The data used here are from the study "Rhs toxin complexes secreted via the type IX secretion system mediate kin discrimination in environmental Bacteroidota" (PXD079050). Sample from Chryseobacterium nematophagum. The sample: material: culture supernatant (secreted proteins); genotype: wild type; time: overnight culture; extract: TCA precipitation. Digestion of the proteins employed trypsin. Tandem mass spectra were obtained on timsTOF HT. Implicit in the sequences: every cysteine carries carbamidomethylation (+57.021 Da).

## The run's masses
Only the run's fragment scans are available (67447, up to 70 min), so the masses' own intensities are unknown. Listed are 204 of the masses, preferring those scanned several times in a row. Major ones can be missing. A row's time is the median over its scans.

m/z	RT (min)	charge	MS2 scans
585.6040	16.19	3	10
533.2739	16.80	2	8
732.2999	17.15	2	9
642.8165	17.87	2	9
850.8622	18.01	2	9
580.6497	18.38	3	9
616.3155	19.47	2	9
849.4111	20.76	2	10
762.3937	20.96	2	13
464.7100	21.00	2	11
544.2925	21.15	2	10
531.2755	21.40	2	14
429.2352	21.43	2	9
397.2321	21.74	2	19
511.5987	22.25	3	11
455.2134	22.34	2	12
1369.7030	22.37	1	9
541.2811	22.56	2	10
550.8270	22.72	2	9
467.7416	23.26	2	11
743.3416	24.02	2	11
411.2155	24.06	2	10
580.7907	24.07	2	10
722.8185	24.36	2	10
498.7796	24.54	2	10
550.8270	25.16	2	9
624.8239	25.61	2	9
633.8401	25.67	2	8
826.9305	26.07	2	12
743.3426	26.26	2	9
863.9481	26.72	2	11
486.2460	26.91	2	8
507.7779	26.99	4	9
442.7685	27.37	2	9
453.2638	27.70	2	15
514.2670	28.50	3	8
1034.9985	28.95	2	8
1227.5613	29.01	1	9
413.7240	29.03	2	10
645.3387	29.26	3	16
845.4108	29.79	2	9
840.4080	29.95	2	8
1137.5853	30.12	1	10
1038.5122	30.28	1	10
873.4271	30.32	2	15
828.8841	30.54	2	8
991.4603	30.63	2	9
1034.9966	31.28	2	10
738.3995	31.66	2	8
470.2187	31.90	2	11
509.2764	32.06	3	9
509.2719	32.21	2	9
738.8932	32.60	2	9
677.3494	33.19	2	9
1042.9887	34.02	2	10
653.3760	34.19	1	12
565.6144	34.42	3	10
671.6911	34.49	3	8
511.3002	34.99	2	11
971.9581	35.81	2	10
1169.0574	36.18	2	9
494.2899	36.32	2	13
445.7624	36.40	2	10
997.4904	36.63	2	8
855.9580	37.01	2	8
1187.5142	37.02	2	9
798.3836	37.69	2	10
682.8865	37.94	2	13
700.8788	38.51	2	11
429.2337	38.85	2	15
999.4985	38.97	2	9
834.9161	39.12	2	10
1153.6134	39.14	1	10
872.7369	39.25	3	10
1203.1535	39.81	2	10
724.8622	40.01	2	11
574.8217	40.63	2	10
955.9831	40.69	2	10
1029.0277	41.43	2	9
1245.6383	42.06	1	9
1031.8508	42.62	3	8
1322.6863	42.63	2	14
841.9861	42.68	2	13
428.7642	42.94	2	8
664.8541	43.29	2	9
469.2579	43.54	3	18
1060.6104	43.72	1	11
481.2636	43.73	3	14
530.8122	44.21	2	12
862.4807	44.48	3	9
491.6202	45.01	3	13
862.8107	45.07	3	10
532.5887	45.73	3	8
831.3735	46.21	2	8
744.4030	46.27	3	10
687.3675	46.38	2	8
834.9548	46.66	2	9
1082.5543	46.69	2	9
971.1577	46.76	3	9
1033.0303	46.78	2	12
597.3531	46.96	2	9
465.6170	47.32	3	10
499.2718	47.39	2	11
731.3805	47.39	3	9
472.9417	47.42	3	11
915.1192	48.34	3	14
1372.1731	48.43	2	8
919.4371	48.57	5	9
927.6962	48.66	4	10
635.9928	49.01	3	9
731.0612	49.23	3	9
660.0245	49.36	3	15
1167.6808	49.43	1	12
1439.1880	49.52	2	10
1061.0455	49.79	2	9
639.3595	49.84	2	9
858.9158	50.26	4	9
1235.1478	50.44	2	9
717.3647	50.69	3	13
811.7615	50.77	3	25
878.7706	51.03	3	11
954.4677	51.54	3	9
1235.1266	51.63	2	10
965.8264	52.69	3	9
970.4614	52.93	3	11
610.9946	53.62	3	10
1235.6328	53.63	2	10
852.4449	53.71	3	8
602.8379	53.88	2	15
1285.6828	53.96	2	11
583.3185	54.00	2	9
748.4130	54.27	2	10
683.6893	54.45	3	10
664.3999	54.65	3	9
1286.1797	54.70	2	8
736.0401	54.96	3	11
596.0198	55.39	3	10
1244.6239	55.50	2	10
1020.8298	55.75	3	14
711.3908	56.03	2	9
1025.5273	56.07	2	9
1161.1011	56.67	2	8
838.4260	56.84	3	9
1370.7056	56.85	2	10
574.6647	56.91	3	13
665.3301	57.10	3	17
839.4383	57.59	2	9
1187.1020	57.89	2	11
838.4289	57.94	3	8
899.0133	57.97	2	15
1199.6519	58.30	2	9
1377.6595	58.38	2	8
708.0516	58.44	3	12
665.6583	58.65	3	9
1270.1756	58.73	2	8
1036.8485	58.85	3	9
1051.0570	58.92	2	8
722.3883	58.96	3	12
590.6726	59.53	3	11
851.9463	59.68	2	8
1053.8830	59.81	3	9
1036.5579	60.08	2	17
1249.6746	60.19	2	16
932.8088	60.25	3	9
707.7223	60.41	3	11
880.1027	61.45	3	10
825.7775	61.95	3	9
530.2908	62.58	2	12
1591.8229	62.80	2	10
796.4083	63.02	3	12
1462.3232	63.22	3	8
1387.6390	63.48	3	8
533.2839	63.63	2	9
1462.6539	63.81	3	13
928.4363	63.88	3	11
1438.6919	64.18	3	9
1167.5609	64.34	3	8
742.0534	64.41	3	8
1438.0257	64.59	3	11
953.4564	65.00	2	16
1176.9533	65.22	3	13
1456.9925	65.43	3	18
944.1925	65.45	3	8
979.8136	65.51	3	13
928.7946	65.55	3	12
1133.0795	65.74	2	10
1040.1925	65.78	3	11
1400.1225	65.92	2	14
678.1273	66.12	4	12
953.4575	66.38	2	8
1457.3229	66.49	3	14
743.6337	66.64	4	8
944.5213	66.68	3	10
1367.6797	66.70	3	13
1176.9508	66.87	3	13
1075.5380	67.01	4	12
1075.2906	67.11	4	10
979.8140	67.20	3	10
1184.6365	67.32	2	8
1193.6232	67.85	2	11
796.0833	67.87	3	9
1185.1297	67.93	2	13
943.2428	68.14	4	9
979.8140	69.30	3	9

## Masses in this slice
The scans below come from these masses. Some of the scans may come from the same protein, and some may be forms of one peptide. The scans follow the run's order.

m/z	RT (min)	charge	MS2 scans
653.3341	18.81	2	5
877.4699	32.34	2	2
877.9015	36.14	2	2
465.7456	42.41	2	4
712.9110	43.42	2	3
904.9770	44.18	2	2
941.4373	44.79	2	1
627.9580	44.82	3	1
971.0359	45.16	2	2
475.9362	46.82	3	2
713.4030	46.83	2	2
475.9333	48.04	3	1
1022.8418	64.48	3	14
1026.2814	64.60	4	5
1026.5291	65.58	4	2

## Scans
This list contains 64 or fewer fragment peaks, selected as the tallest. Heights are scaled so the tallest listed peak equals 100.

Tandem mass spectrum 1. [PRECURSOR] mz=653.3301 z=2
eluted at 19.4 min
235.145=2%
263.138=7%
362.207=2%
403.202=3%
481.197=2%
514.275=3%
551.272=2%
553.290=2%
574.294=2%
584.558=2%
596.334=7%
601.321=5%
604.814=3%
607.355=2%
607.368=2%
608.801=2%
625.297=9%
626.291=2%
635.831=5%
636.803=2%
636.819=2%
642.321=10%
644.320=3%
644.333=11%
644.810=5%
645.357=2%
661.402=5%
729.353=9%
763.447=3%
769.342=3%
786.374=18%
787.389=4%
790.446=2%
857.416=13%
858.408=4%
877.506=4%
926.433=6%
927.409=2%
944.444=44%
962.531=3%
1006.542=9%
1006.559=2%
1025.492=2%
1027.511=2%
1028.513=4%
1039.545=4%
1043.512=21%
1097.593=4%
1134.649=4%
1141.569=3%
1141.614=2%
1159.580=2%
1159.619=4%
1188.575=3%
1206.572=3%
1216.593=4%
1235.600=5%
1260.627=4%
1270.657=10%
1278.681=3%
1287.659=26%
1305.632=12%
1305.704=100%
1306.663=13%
Putative peptide: no reliable match

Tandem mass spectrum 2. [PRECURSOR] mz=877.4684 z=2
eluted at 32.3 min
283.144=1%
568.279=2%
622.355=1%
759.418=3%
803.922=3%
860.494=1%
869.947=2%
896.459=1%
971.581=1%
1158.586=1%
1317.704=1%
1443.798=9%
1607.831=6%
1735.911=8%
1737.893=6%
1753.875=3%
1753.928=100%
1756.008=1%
Putative peptide: FYKENTLVHQSFIK - very strong, 99%
Assignments: 283.144 a2, 568.279 b4, 622.355 y5, 759.418 y6, 803.922 y13 2+, 896.459 b7, 971.581 y8, 1443.798 y12, 1607.831 b13, 1753.928 parent

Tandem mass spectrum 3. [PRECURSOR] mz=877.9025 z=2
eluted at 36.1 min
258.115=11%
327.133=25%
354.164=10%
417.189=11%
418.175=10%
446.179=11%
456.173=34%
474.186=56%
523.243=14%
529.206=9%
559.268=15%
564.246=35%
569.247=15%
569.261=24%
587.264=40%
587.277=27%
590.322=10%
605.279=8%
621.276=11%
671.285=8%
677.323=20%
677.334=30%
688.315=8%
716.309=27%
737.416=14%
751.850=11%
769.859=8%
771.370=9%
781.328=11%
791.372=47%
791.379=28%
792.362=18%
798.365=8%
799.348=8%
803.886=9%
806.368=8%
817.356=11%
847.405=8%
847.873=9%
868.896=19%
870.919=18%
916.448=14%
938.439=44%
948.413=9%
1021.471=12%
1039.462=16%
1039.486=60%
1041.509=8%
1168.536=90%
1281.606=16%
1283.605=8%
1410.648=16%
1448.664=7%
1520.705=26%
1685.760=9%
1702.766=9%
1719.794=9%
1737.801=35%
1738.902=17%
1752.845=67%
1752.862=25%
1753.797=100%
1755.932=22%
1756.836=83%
Putative peptide: ESQEIETFNLEQCK - very strong, 99%
Assignments: 327.133 b3-H2O, 417.189 y3-H2O, 418.175 y3-NH3, 456.173 b4-H2O, 474.186 b4, 559.268 a5, 564.246 y4, 569.261 b5-H2O, 587.264 b5, 677.334 y5, 688.315 a6, 716.309 b6, 769.859 y12 2+, 791.372 y6, 799.348 b7-H2O, 817.356 b7, 868.896 parent-H2O 2+, 938.439 y7, 1021.471 y8-H2O, 1039.486 y8, 1168.536 y9, 1281.606 y10, 1410.648 y11, 1448.664 b12, 1520.705 y12-H2O

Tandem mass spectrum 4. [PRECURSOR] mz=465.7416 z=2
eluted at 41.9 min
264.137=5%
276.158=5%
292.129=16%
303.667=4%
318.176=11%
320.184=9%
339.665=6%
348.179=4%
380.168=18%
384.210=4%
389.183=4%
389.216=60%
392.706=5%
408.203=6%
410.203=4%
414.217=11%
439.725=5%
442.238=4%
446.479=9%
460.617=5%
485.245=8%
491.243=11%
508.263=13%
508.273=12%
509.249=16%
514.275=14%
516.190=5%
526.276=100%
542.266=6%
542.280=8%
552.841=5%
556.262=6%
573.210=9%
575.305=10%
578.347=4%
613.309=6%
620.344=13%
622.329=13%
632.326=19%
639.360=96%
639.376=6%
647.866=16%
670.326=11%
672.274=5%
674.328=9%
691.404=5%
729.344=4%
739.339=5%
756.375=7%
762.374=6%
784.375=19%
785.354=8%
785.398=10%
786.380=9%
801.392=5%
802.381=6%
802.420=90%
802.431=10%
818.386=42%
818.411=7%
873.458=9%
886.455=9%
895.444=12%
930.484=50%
Putative peptide: GAYIHAGNK - very strong, 99%
Assignments: 264.137 a3, 292.129 b3, 318.176 y3, 320.184 y6 2+, 380.168 int HAGN, 389.216 y4, 414.217 int YIH, 509.249 y5-NH3, 514.275 a5, 526.276 y5, 542.266 b5, 613.309 b6, 622.329 y6-NH3, 639.360 y6, 670.326 b7, 756.375 a8, 784.375 b8, 785.398 y7-NH3, 802.420 y7, 873.458 y8, 930.484 parent

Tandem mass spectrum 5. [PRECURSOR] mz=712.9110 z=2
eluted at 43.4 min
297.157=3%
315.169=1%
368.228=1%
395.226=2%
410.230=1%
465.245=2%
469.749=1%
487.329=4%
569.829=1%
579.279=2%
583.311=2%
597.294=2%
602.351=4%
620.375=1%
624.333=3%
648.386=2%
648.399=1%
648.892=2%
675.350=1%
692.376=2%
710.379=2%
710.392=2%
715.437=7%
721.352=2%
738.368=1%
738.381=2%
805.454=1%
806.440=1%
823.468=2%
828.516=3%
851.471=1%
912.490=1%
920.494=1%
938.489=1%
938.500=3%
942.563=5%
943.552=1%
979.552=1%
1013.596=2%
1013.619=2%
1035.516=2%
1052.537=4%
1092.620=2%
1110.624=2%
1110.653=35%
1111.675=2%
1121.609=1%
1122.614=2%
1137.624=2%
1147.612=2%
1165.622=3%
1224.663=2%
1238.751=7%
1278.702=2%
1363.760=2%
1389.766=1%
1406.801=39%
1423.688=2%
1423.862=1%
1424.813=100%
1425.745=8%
Putative peptide: EGKPANIIDNILK - very strong, 99%
Assignments: 297.157 b3-H2O, 315.169 b3, 465.245 b5-H2O, 469.749 b9 2+, 487.329 y4, 579.279 b6-H2O, 583.311 b11 2+, 597.294 b6, 602.351 y5, 624.333 int PANIID, 648.386 y12 2+, 648.892 y12 2+ 13C, 692.376 b7-H2O, 710.379 b7, 715.437 y6, 805.454 b8-H2O, 806.440 b8-NH3, 823.468 b8, 828.516 y7, 920.494 b9-H2O, 938.489 b9, 942.563 y8, 1013.596 y9, 1035.516 b10-NH3, 1052.537 b10, 1092.620 y10-H2O, 1110.653 y10, 1137.624 a11, 1147.612 b11-H2O, 1165.622 b11, 1238.751 y11, 1278.702 b12, 1424.813 parent

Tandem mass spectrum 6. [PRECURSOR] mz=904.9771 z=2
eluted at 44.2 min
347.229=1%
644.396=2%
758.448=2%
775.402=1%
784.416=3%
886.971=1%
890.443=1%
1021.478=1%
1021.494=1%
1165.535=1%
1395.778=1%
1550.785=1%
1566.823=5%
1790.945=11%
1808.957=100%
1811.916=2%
Putative peptide: EIGNAGSFFKNPSISLK - strong, 90%
Assignments: 347.229 y3, 644.396 y6, 758.448 y7, 775.402 y15-NH3 2+, 1395.778 y13, 1566.823 y15, 1808.957 parent

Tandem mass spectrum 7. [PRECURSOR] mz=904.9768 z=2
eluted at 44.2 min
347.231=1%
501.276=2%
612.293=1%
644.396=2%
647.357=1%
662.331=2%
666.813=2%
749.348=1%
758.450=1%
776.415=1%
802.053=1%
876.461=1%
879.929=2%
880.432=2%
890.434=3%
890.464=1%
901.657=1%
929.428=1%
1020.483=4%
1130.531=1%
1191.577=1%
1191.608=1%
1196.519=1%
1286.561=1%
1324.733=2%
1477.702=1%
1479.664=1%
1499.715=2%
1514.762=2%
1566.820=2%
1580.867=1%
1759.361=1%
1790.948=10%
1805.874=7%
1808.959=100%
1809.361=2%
Same precursor as scan 6 and at about the same time. Shared peaks include that scan's y3, y6, y7 and y15.
Putative peptide: EIGNAGSFFKNPSISLK - strong, 90%
Assignments: 347.231 y3, 644.396 y6, 666.813 b13-NH3 2+, 758.450 y7, 1324.733 y12, 1566.820 y15, 1808.959 parent

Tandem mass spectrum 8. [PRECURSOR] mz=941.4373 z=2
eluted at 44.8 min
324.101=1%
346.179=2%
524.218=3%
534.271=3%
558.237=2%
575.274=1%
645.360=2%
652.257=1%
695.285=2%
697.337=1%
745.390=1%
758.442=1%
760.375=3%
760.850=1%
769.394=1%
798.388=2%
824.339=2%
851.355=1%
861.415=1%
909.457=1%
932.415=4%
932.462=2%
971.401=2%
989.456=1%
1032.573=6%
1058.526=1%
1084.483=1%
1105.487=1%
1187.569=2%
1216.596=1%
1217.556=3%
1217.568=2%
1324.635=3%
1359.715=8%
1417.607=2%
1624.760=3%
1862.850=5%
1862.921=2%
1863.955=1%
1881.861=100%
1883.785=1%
Putative peptide: AGENWHEFITYCLNK - strong, 90%
Assignments: 534.271 y4, 558.237 b5, 695.285 b6, 697.337 y5, 798.388 y6, 824.339 b7, 932.415 parent-H2O 2+, 971.401 b8, 1058.526 y8, 1084.483 b9, 1187.569 y9, 1324.635 y10, 1624.760 y12, 1881.861 parent

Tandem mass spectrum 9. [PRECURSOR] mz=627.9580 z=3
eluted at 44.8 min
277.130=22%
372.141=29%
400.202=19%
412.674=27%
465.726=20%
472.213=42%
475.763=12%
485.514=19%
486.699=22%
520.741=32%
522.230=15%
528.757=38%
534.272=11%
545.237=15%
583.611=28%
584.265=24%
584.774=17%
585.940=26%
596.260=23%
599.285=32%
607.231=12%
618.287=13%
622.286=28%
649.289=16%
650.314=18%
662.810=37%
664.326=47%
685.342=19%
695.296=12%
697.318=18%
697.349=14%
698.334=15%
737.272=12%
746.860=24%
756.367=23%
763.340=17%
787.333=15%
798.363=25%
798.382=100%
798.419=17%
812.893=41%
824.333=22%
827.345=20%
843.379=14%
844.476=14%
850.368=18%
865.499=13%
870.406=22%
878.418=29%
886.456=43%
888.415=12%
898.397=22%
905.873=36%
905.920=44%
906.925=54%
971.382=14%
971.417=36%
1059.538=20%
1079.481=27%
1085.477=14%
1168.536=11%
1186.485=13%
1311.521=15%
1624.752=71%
The same neutral mass as scan 8, in a different charge state and at about the same time. Shared peaks include scan 8's b6, b7, b8, y4, y6 and y12.
Putative peptide: AGENWHEFITYCLNK - very strong, 99%
Assignments: 412.674 b7 2+, 534.272 y4, 584.265 b10-H2O 2+, 622.286 parent-NH3 3+, 662.810 y10 2+, 695.296 b6, 746.860 y11-H2O 2+, 798.382 y6, 812.893 y12 2+, 824.333 b7, 905.920 y14 2+, 971.417 b8, 1624.752 y12

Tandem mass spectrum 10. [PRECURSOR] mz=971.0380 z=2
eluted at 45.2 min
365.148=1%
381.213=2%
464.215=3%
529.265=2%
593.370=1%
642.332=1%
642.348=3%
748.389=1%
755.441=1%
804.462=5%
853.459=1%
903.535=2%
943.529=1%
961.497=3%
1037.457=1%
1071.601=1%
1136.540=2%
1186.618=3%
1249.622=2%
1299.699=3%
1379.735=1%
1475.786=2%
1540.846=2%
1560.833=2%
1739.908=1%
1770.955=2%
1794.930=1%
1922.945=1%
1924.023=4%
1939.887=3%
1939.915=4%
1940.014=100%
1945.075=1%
Putative peptide: GITEQILDQNHVLVYAK - strong, 90%
Assignments: 381.213 y3, 529.265 b5, 593.370 y5, 642.348 b6, 755.441 b7, 853.459 b15-H2O 2+, 943.529 y8, 1071.601 y9, 1186.618 y10, 1249.622 b11, 1299.699 y11, 1540.846 y13, 1560.833 b14, 1770.955 y15, 1794.930 b16

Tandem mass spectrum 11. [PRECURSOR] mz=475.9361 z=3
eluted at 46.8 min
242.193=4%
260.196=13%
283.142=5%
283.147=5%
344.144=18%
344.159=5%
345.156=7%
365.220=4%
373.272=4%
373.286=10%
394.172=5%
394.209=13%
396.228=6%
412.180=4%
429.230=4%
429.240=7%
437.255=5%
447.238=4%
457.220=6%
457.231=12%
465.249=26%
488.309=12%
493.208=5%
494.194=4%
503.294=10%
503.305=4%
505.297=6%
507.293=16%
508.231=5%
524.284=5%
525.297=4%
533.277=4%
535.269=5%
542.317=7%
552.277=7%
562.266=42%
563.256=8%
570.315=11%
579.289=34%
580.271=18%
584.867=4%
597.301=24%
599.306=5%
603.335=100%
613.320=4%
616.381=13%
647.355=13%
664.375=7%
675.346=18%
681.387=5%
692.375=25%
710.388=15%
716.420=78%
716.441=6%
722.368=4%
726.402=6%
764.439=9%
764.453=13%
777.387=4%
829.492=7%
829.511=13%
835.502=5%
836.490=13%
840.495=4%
Against scan 5, this peptide measures about 0.98 Da heavier. The peaks in common include that scan's b6 and b7. Moved by the same mass: scan 5's y4 to 488.309, y5 to 603.335, y6 to 716.420, y7 to 829.511.
Putative peptide: EGKPANIIDN(+0.98)ILK - very strong, 99%
Assignments: 260.196 y2, 283.142 int PAN, 344.144 int IDN(+0.98), 373.286 y3, 394.209 b4-H2O, 396.228 int PANI, 457.231 int IIDN(+0.98), 465.249 b5-H2O, 488.309 y4, 579.289 b6-H2O, 580.271 b6-NH3, 597.301 b6, 603.335 y5, 692.375 b7-H2O, 710.388 b7, 716.420 y6, 829.511 y7

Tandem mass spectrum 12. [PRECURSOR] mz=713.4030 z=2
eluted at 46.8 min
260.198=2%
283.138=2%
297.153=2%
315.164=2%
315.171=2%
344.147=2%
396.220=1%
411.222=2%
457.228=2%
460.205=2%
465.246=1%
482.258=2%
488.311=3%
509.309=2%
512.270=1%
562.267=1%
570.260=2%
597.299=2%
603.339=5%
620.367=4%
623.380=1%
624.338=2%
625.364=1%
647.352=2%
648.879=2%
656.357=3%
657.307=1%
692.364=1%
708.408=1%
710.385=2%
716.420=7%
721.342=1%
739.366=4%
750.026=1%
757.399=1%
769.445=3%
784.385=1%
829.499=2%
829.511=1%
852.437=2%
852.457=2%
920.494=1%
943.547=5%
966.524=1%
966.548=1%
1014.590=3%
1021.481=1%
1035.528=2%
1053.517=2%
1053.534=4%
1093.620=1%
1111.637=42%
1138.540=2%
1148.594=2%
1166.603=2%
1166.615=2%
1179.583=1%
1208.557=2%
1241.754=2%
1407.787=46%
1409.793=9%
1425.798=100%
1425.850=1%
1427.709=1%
The same neutral mass as scan 11, in a different charge state and at about the same time. The peaks in common include that scan's b6, b7, y2, y4, y5, y6 and y7.
Putative peptide: EGKPANIIDN(+0.98)ILK - very strong, 99%
Assignments: 260.198 y2, 283.138 int PAN, 297.153 b3-H2O, 315.164 b3, 344.147 int IDN(+0.98), 457.228 int IIDN(+0.98), 465.246 b5-H2O, 488.311 y4, 509.309 int PANII, 597.299 b6, 603.339 y5, 620.367 y11 2+, 624.338 int PANIID, 648.879 y12 2+, 692.364 b7-H2O, 710.385 b7, 716.420 y6, 829.499 y7, 920.494 b9-H2O, 943.547 y8, 1014.590 y9, 1035.528 b10-H2O, 1053.517 b10, 1093.620 y10-H2O, 1111.637 y10, 1148.594 b11-H2O, 1166.603 b11, 1425.798 parent

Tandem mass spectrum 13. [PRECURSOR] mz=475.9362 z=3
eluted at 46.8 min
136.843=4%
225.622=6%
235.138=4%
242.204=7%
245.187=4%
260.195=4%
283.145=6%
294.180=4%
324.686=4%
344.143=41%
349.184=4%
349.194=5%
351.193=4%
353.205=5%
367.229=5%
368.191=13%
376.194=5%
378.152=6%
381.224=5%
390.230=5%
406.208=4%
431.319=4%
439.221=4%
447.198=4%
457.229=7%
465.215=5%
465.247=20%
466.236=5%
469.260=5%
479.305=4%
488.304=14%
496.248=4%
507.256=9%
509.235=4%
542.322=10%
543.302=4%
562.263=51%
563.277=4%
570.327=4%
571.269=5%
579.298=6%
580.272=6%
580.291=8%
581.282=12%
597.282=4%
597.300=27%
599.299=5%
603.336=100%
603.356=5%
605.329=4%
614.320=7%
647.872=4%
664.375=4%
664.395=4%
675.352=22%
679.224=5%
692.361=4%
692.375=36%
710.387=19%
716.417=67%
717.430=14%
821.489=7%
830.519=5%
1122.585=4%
Same precursor as scan 11 and at about the same time. The peaks in common include scan 11's b6, b7, y2, y4, y5 and y6.
Putative peptide: EGKPANIIDN(+0.98)ILK - strong, 90%
Assignments: 260.195 y2, 344.143 int IDN(+0.98), 457.229 int IIDN(+0.98), 465.247 b5-H2O, 466.236 b5-NH3, 488.304 y4, 579.298 b6-H2O, 580.272 b6-NH3, 597.300 b6, 603.336 y5, 692.375 b7-H2O, 710.387 b7, 716.417 y6

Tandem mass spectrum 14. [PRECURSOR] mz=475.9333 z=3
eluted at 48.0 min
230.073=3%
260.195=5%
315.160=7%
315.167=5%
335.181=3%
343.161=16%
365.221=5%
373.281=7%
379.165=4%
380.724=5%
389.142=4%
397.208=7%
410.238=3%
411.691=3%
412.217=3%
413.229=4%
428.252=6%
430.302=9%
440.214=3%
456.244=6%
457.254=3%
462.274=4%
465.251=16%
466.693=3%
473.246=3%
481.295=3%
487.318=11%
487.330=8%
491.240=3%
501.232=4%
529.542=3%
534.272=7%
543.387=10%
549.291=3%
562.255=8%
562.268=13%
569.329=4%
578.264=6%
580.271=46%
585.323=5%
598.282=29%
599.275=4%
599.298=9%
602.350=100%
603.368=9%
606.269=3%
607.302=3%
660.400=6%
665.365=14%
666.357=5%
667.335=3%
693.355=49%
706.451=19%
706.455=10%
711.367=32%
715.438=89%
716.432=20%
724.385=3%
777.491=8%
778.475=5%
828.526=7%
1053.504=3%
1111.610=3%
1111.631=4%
Same neutral mass as scan 12, in a different charge state. A modification may sit on another residue here, which would move the fragments between the two sites. Recurring here: that scan's b3, b10, y2 and y10.
Putative peptide: EGKPAN(+0.98)IIDNILK - very strong, 99%
Assignments: 260.195 y2, 315.167 b3, 343.161 int IDN, 373.281 y3, 397.208 int PAN(+0.98)I, 412.217 b4, 456.244 int IIDN, 465.251 b5-H2O, 487.330 y4, 580.271 b6-H2O, 585.323 y5-NH3, 598.282 b6, 602.350 y5, 693.355 b7-H2O, 711.367 b7, 715.438 y6, 828.526 y7, 1053.504 b10, 1111.631 y10

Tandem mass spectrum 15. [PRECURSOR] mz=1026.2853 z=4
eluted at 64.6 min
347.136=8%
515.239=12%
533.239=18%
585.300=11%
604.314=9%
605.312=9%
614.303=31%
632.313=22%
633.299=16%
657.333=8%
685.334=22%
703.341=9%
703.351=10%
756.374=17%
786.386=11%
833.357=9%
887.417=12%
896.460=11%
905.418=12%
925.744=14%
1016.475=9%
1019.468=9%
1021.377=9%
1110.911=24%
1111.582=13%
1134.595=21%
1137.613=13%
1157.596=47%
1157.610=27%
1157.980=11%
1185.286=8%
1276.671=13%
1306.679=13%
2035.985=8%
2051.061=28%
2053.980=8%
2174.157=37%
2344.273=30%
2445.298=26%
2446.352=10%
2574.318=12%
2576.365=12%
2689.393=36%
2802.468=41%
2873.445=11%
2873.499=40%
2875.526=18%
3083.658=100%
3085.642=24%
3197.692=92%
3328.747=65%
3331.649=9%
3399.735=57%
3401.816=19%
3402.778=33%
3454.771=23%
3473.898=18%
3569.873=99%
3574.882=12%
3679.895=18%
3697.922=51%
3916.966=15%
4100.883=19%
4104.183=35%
Putative peptide: SVSMQVAAMNPIALDETAVSQETIDKELEIERELLTK - strong, 90%
Assignments: 347.136 int SMQ, 533.239 b5, 604.314 a6, 614.303 b6-H2O, 632.313 b6, 685.334 b7-H2O, 703.341 b7, 756.374 b8-H2O, 887.417 b9-H2O, 905.418 b9, 1019.468 b10, 1157.596 y31 3+, 2174.157 y18, 2344.273 y20, 2445.298 y21, 2574.318 y22, 2689.393 y23, 2802.468 y24, 2873.499 y25, 3083.658 y27, 3197.692 y28, 3328.747 y29, 3399.735 y30, 3569.873 y32, 3679.895 y33-H2O, 3697.922 y33

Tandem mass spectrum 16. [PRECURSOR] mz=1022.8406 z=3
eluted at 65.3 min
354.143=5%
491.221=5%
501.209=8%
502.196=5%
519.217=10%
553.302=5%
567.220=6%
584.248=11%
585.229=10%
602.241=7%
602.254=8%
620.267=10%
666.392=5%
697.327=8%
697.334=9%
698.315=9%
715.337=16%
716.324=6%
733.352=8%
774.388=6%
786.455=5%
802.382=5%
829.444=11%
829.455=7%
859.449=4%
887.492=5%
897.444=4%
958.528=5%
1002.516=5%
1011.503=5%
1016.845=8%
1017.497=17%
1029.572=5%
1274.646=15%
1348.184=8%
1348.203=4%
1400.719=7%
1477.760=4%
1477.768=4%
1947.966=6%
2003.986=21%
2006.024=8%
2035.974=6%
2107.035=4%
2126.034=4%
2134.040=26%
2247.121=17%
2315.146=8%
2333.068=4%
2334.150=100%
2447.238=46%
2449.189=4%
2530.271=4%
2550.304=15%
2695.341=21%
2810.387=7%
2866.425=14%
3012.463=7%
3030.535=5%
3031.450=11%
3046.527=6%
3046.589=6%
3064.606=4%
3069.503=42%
Putative peptide: unidentified
Several fragments fit a peptide of similar m/z: EAGNFTISLEGTEGLFSNGQAIYLYDKK, charge 3, m/z 1022.51; its peaks: 519.217 b5, 553.302 y4, 620.267 b6, 733.352 b7, 829.444 y6

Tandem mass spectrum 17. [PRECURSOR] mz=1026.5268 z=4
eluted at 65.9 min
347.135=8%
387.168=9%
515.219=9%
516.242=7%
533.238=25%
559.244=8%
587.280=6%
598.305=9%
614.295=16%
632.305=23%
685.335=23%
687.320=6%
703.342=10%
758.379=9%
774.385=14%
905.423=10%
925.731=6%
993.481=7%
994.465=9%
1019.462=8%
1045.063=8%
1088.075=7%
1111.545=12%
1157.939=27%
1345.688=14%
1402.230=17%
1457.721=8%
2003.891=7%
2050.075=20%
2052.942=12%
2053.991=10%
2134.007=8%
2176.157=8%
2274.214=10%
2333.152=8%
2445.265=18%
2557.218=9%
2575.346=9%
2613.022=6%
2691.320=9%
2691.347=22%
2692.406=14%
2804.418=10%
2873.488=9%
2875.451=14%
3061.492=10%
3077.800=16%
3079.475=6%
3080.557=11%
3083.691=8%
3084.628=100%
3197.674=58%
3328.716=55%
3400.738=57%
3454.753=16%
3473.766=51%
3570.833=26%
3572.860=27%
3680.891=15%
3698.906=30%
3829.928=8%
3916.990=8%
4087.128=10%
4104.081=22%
Against scan 15, the neutral mass is about 0.97 Da heavier. Shared peaks include scan 15's b5, b6, b7, b9 and b10. Moved by the same mass, divided by the ion's charge: scan 15's y27 to 3084.628, y30 to 3400.738, y31 3+ to 1157.939, y32 to 3570.833, y33 to 3698.906.
Putative peptide: SVSMQVAAMNPIALDETAVSQ(+0.98)ETIDKELEIERELLTK - moderate, 70%
Assignments: 387.168 b4-H2O, 533.238 b5, 614.295 b6-H2O, 632.305 b6, 685.335 b7-H2O, 703.342 b7, 774.385 b8, 905.423 b9, 1019.462 b10, 1088.075 y18 2+, 1157.939 y31 3+, 1345.688 y23 2+, 1402.230 y24 2+, 2274.214 y19, 2575.346 y22, 3084.628 y27, 3400.738 y30, 3454.753 y31-NH3, 3570.833 y32, 3680.891 y33-H2O, 3698.906 y33, 3829.928 y34, 3916.990 y35

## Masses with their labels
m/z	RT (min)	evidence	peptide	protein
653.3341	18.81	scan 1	unlabelled	-
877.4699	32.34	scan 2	FYKENTLVHQSFIK	tsf
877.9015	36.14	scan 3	ESQEIETFNLEQCK	murB
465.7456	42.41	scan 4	GAYIHAGNK	tsf
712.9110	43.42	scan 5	EGKPANIIDNILK	tsf
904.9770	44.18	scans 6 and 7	EIGNAGSFFKNPSISLK	murB
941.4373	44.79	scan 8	AGENWHEFITYCLNK	murB
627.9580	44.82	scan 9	AGENWHEFITYCLNK	murB
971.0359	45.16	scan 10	GITEQILDQNHVLVYAK	murB
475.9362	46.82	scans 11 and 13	EGKPANIIDN(+0.98)ILK	tsf
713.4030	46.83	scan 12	EGKPANIIDN(+0.98)ILK	tsf
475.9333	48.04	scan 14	EGKPAN(+0.98)IIDNILK	tsf
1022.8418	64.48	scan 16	unlabelled	-
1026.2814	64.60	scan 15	SVSMQVAAMNPIALDETAVSQETIDKELEIERELLTK	tsf
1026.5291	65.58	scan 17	SVSMQVAAMNPIALDETAVSQ(+0.98)ETIDKELEIERELLTK (uncertain)	tsf, if the peptide is right

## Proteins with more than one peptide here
- Scans 2, 4, 5, 11, 12, 13, 14 and 15: 4 peptides of Elongation factor Ts (tsf, A0A3M7L7Q4). These scans cover residues 150-158, 178-227 and 233-246 of its 273 residues. Scan 17 may belong here too.
- Scans 3, 6, 7, 8, 9 and 10: 4 peptides of UDP-N-acetylenolpyruvoylglucosamine reductase (murB, A0A3M7LA59). These scans cover residues 71-102, 145-158 and 231-247 of its 337 residues.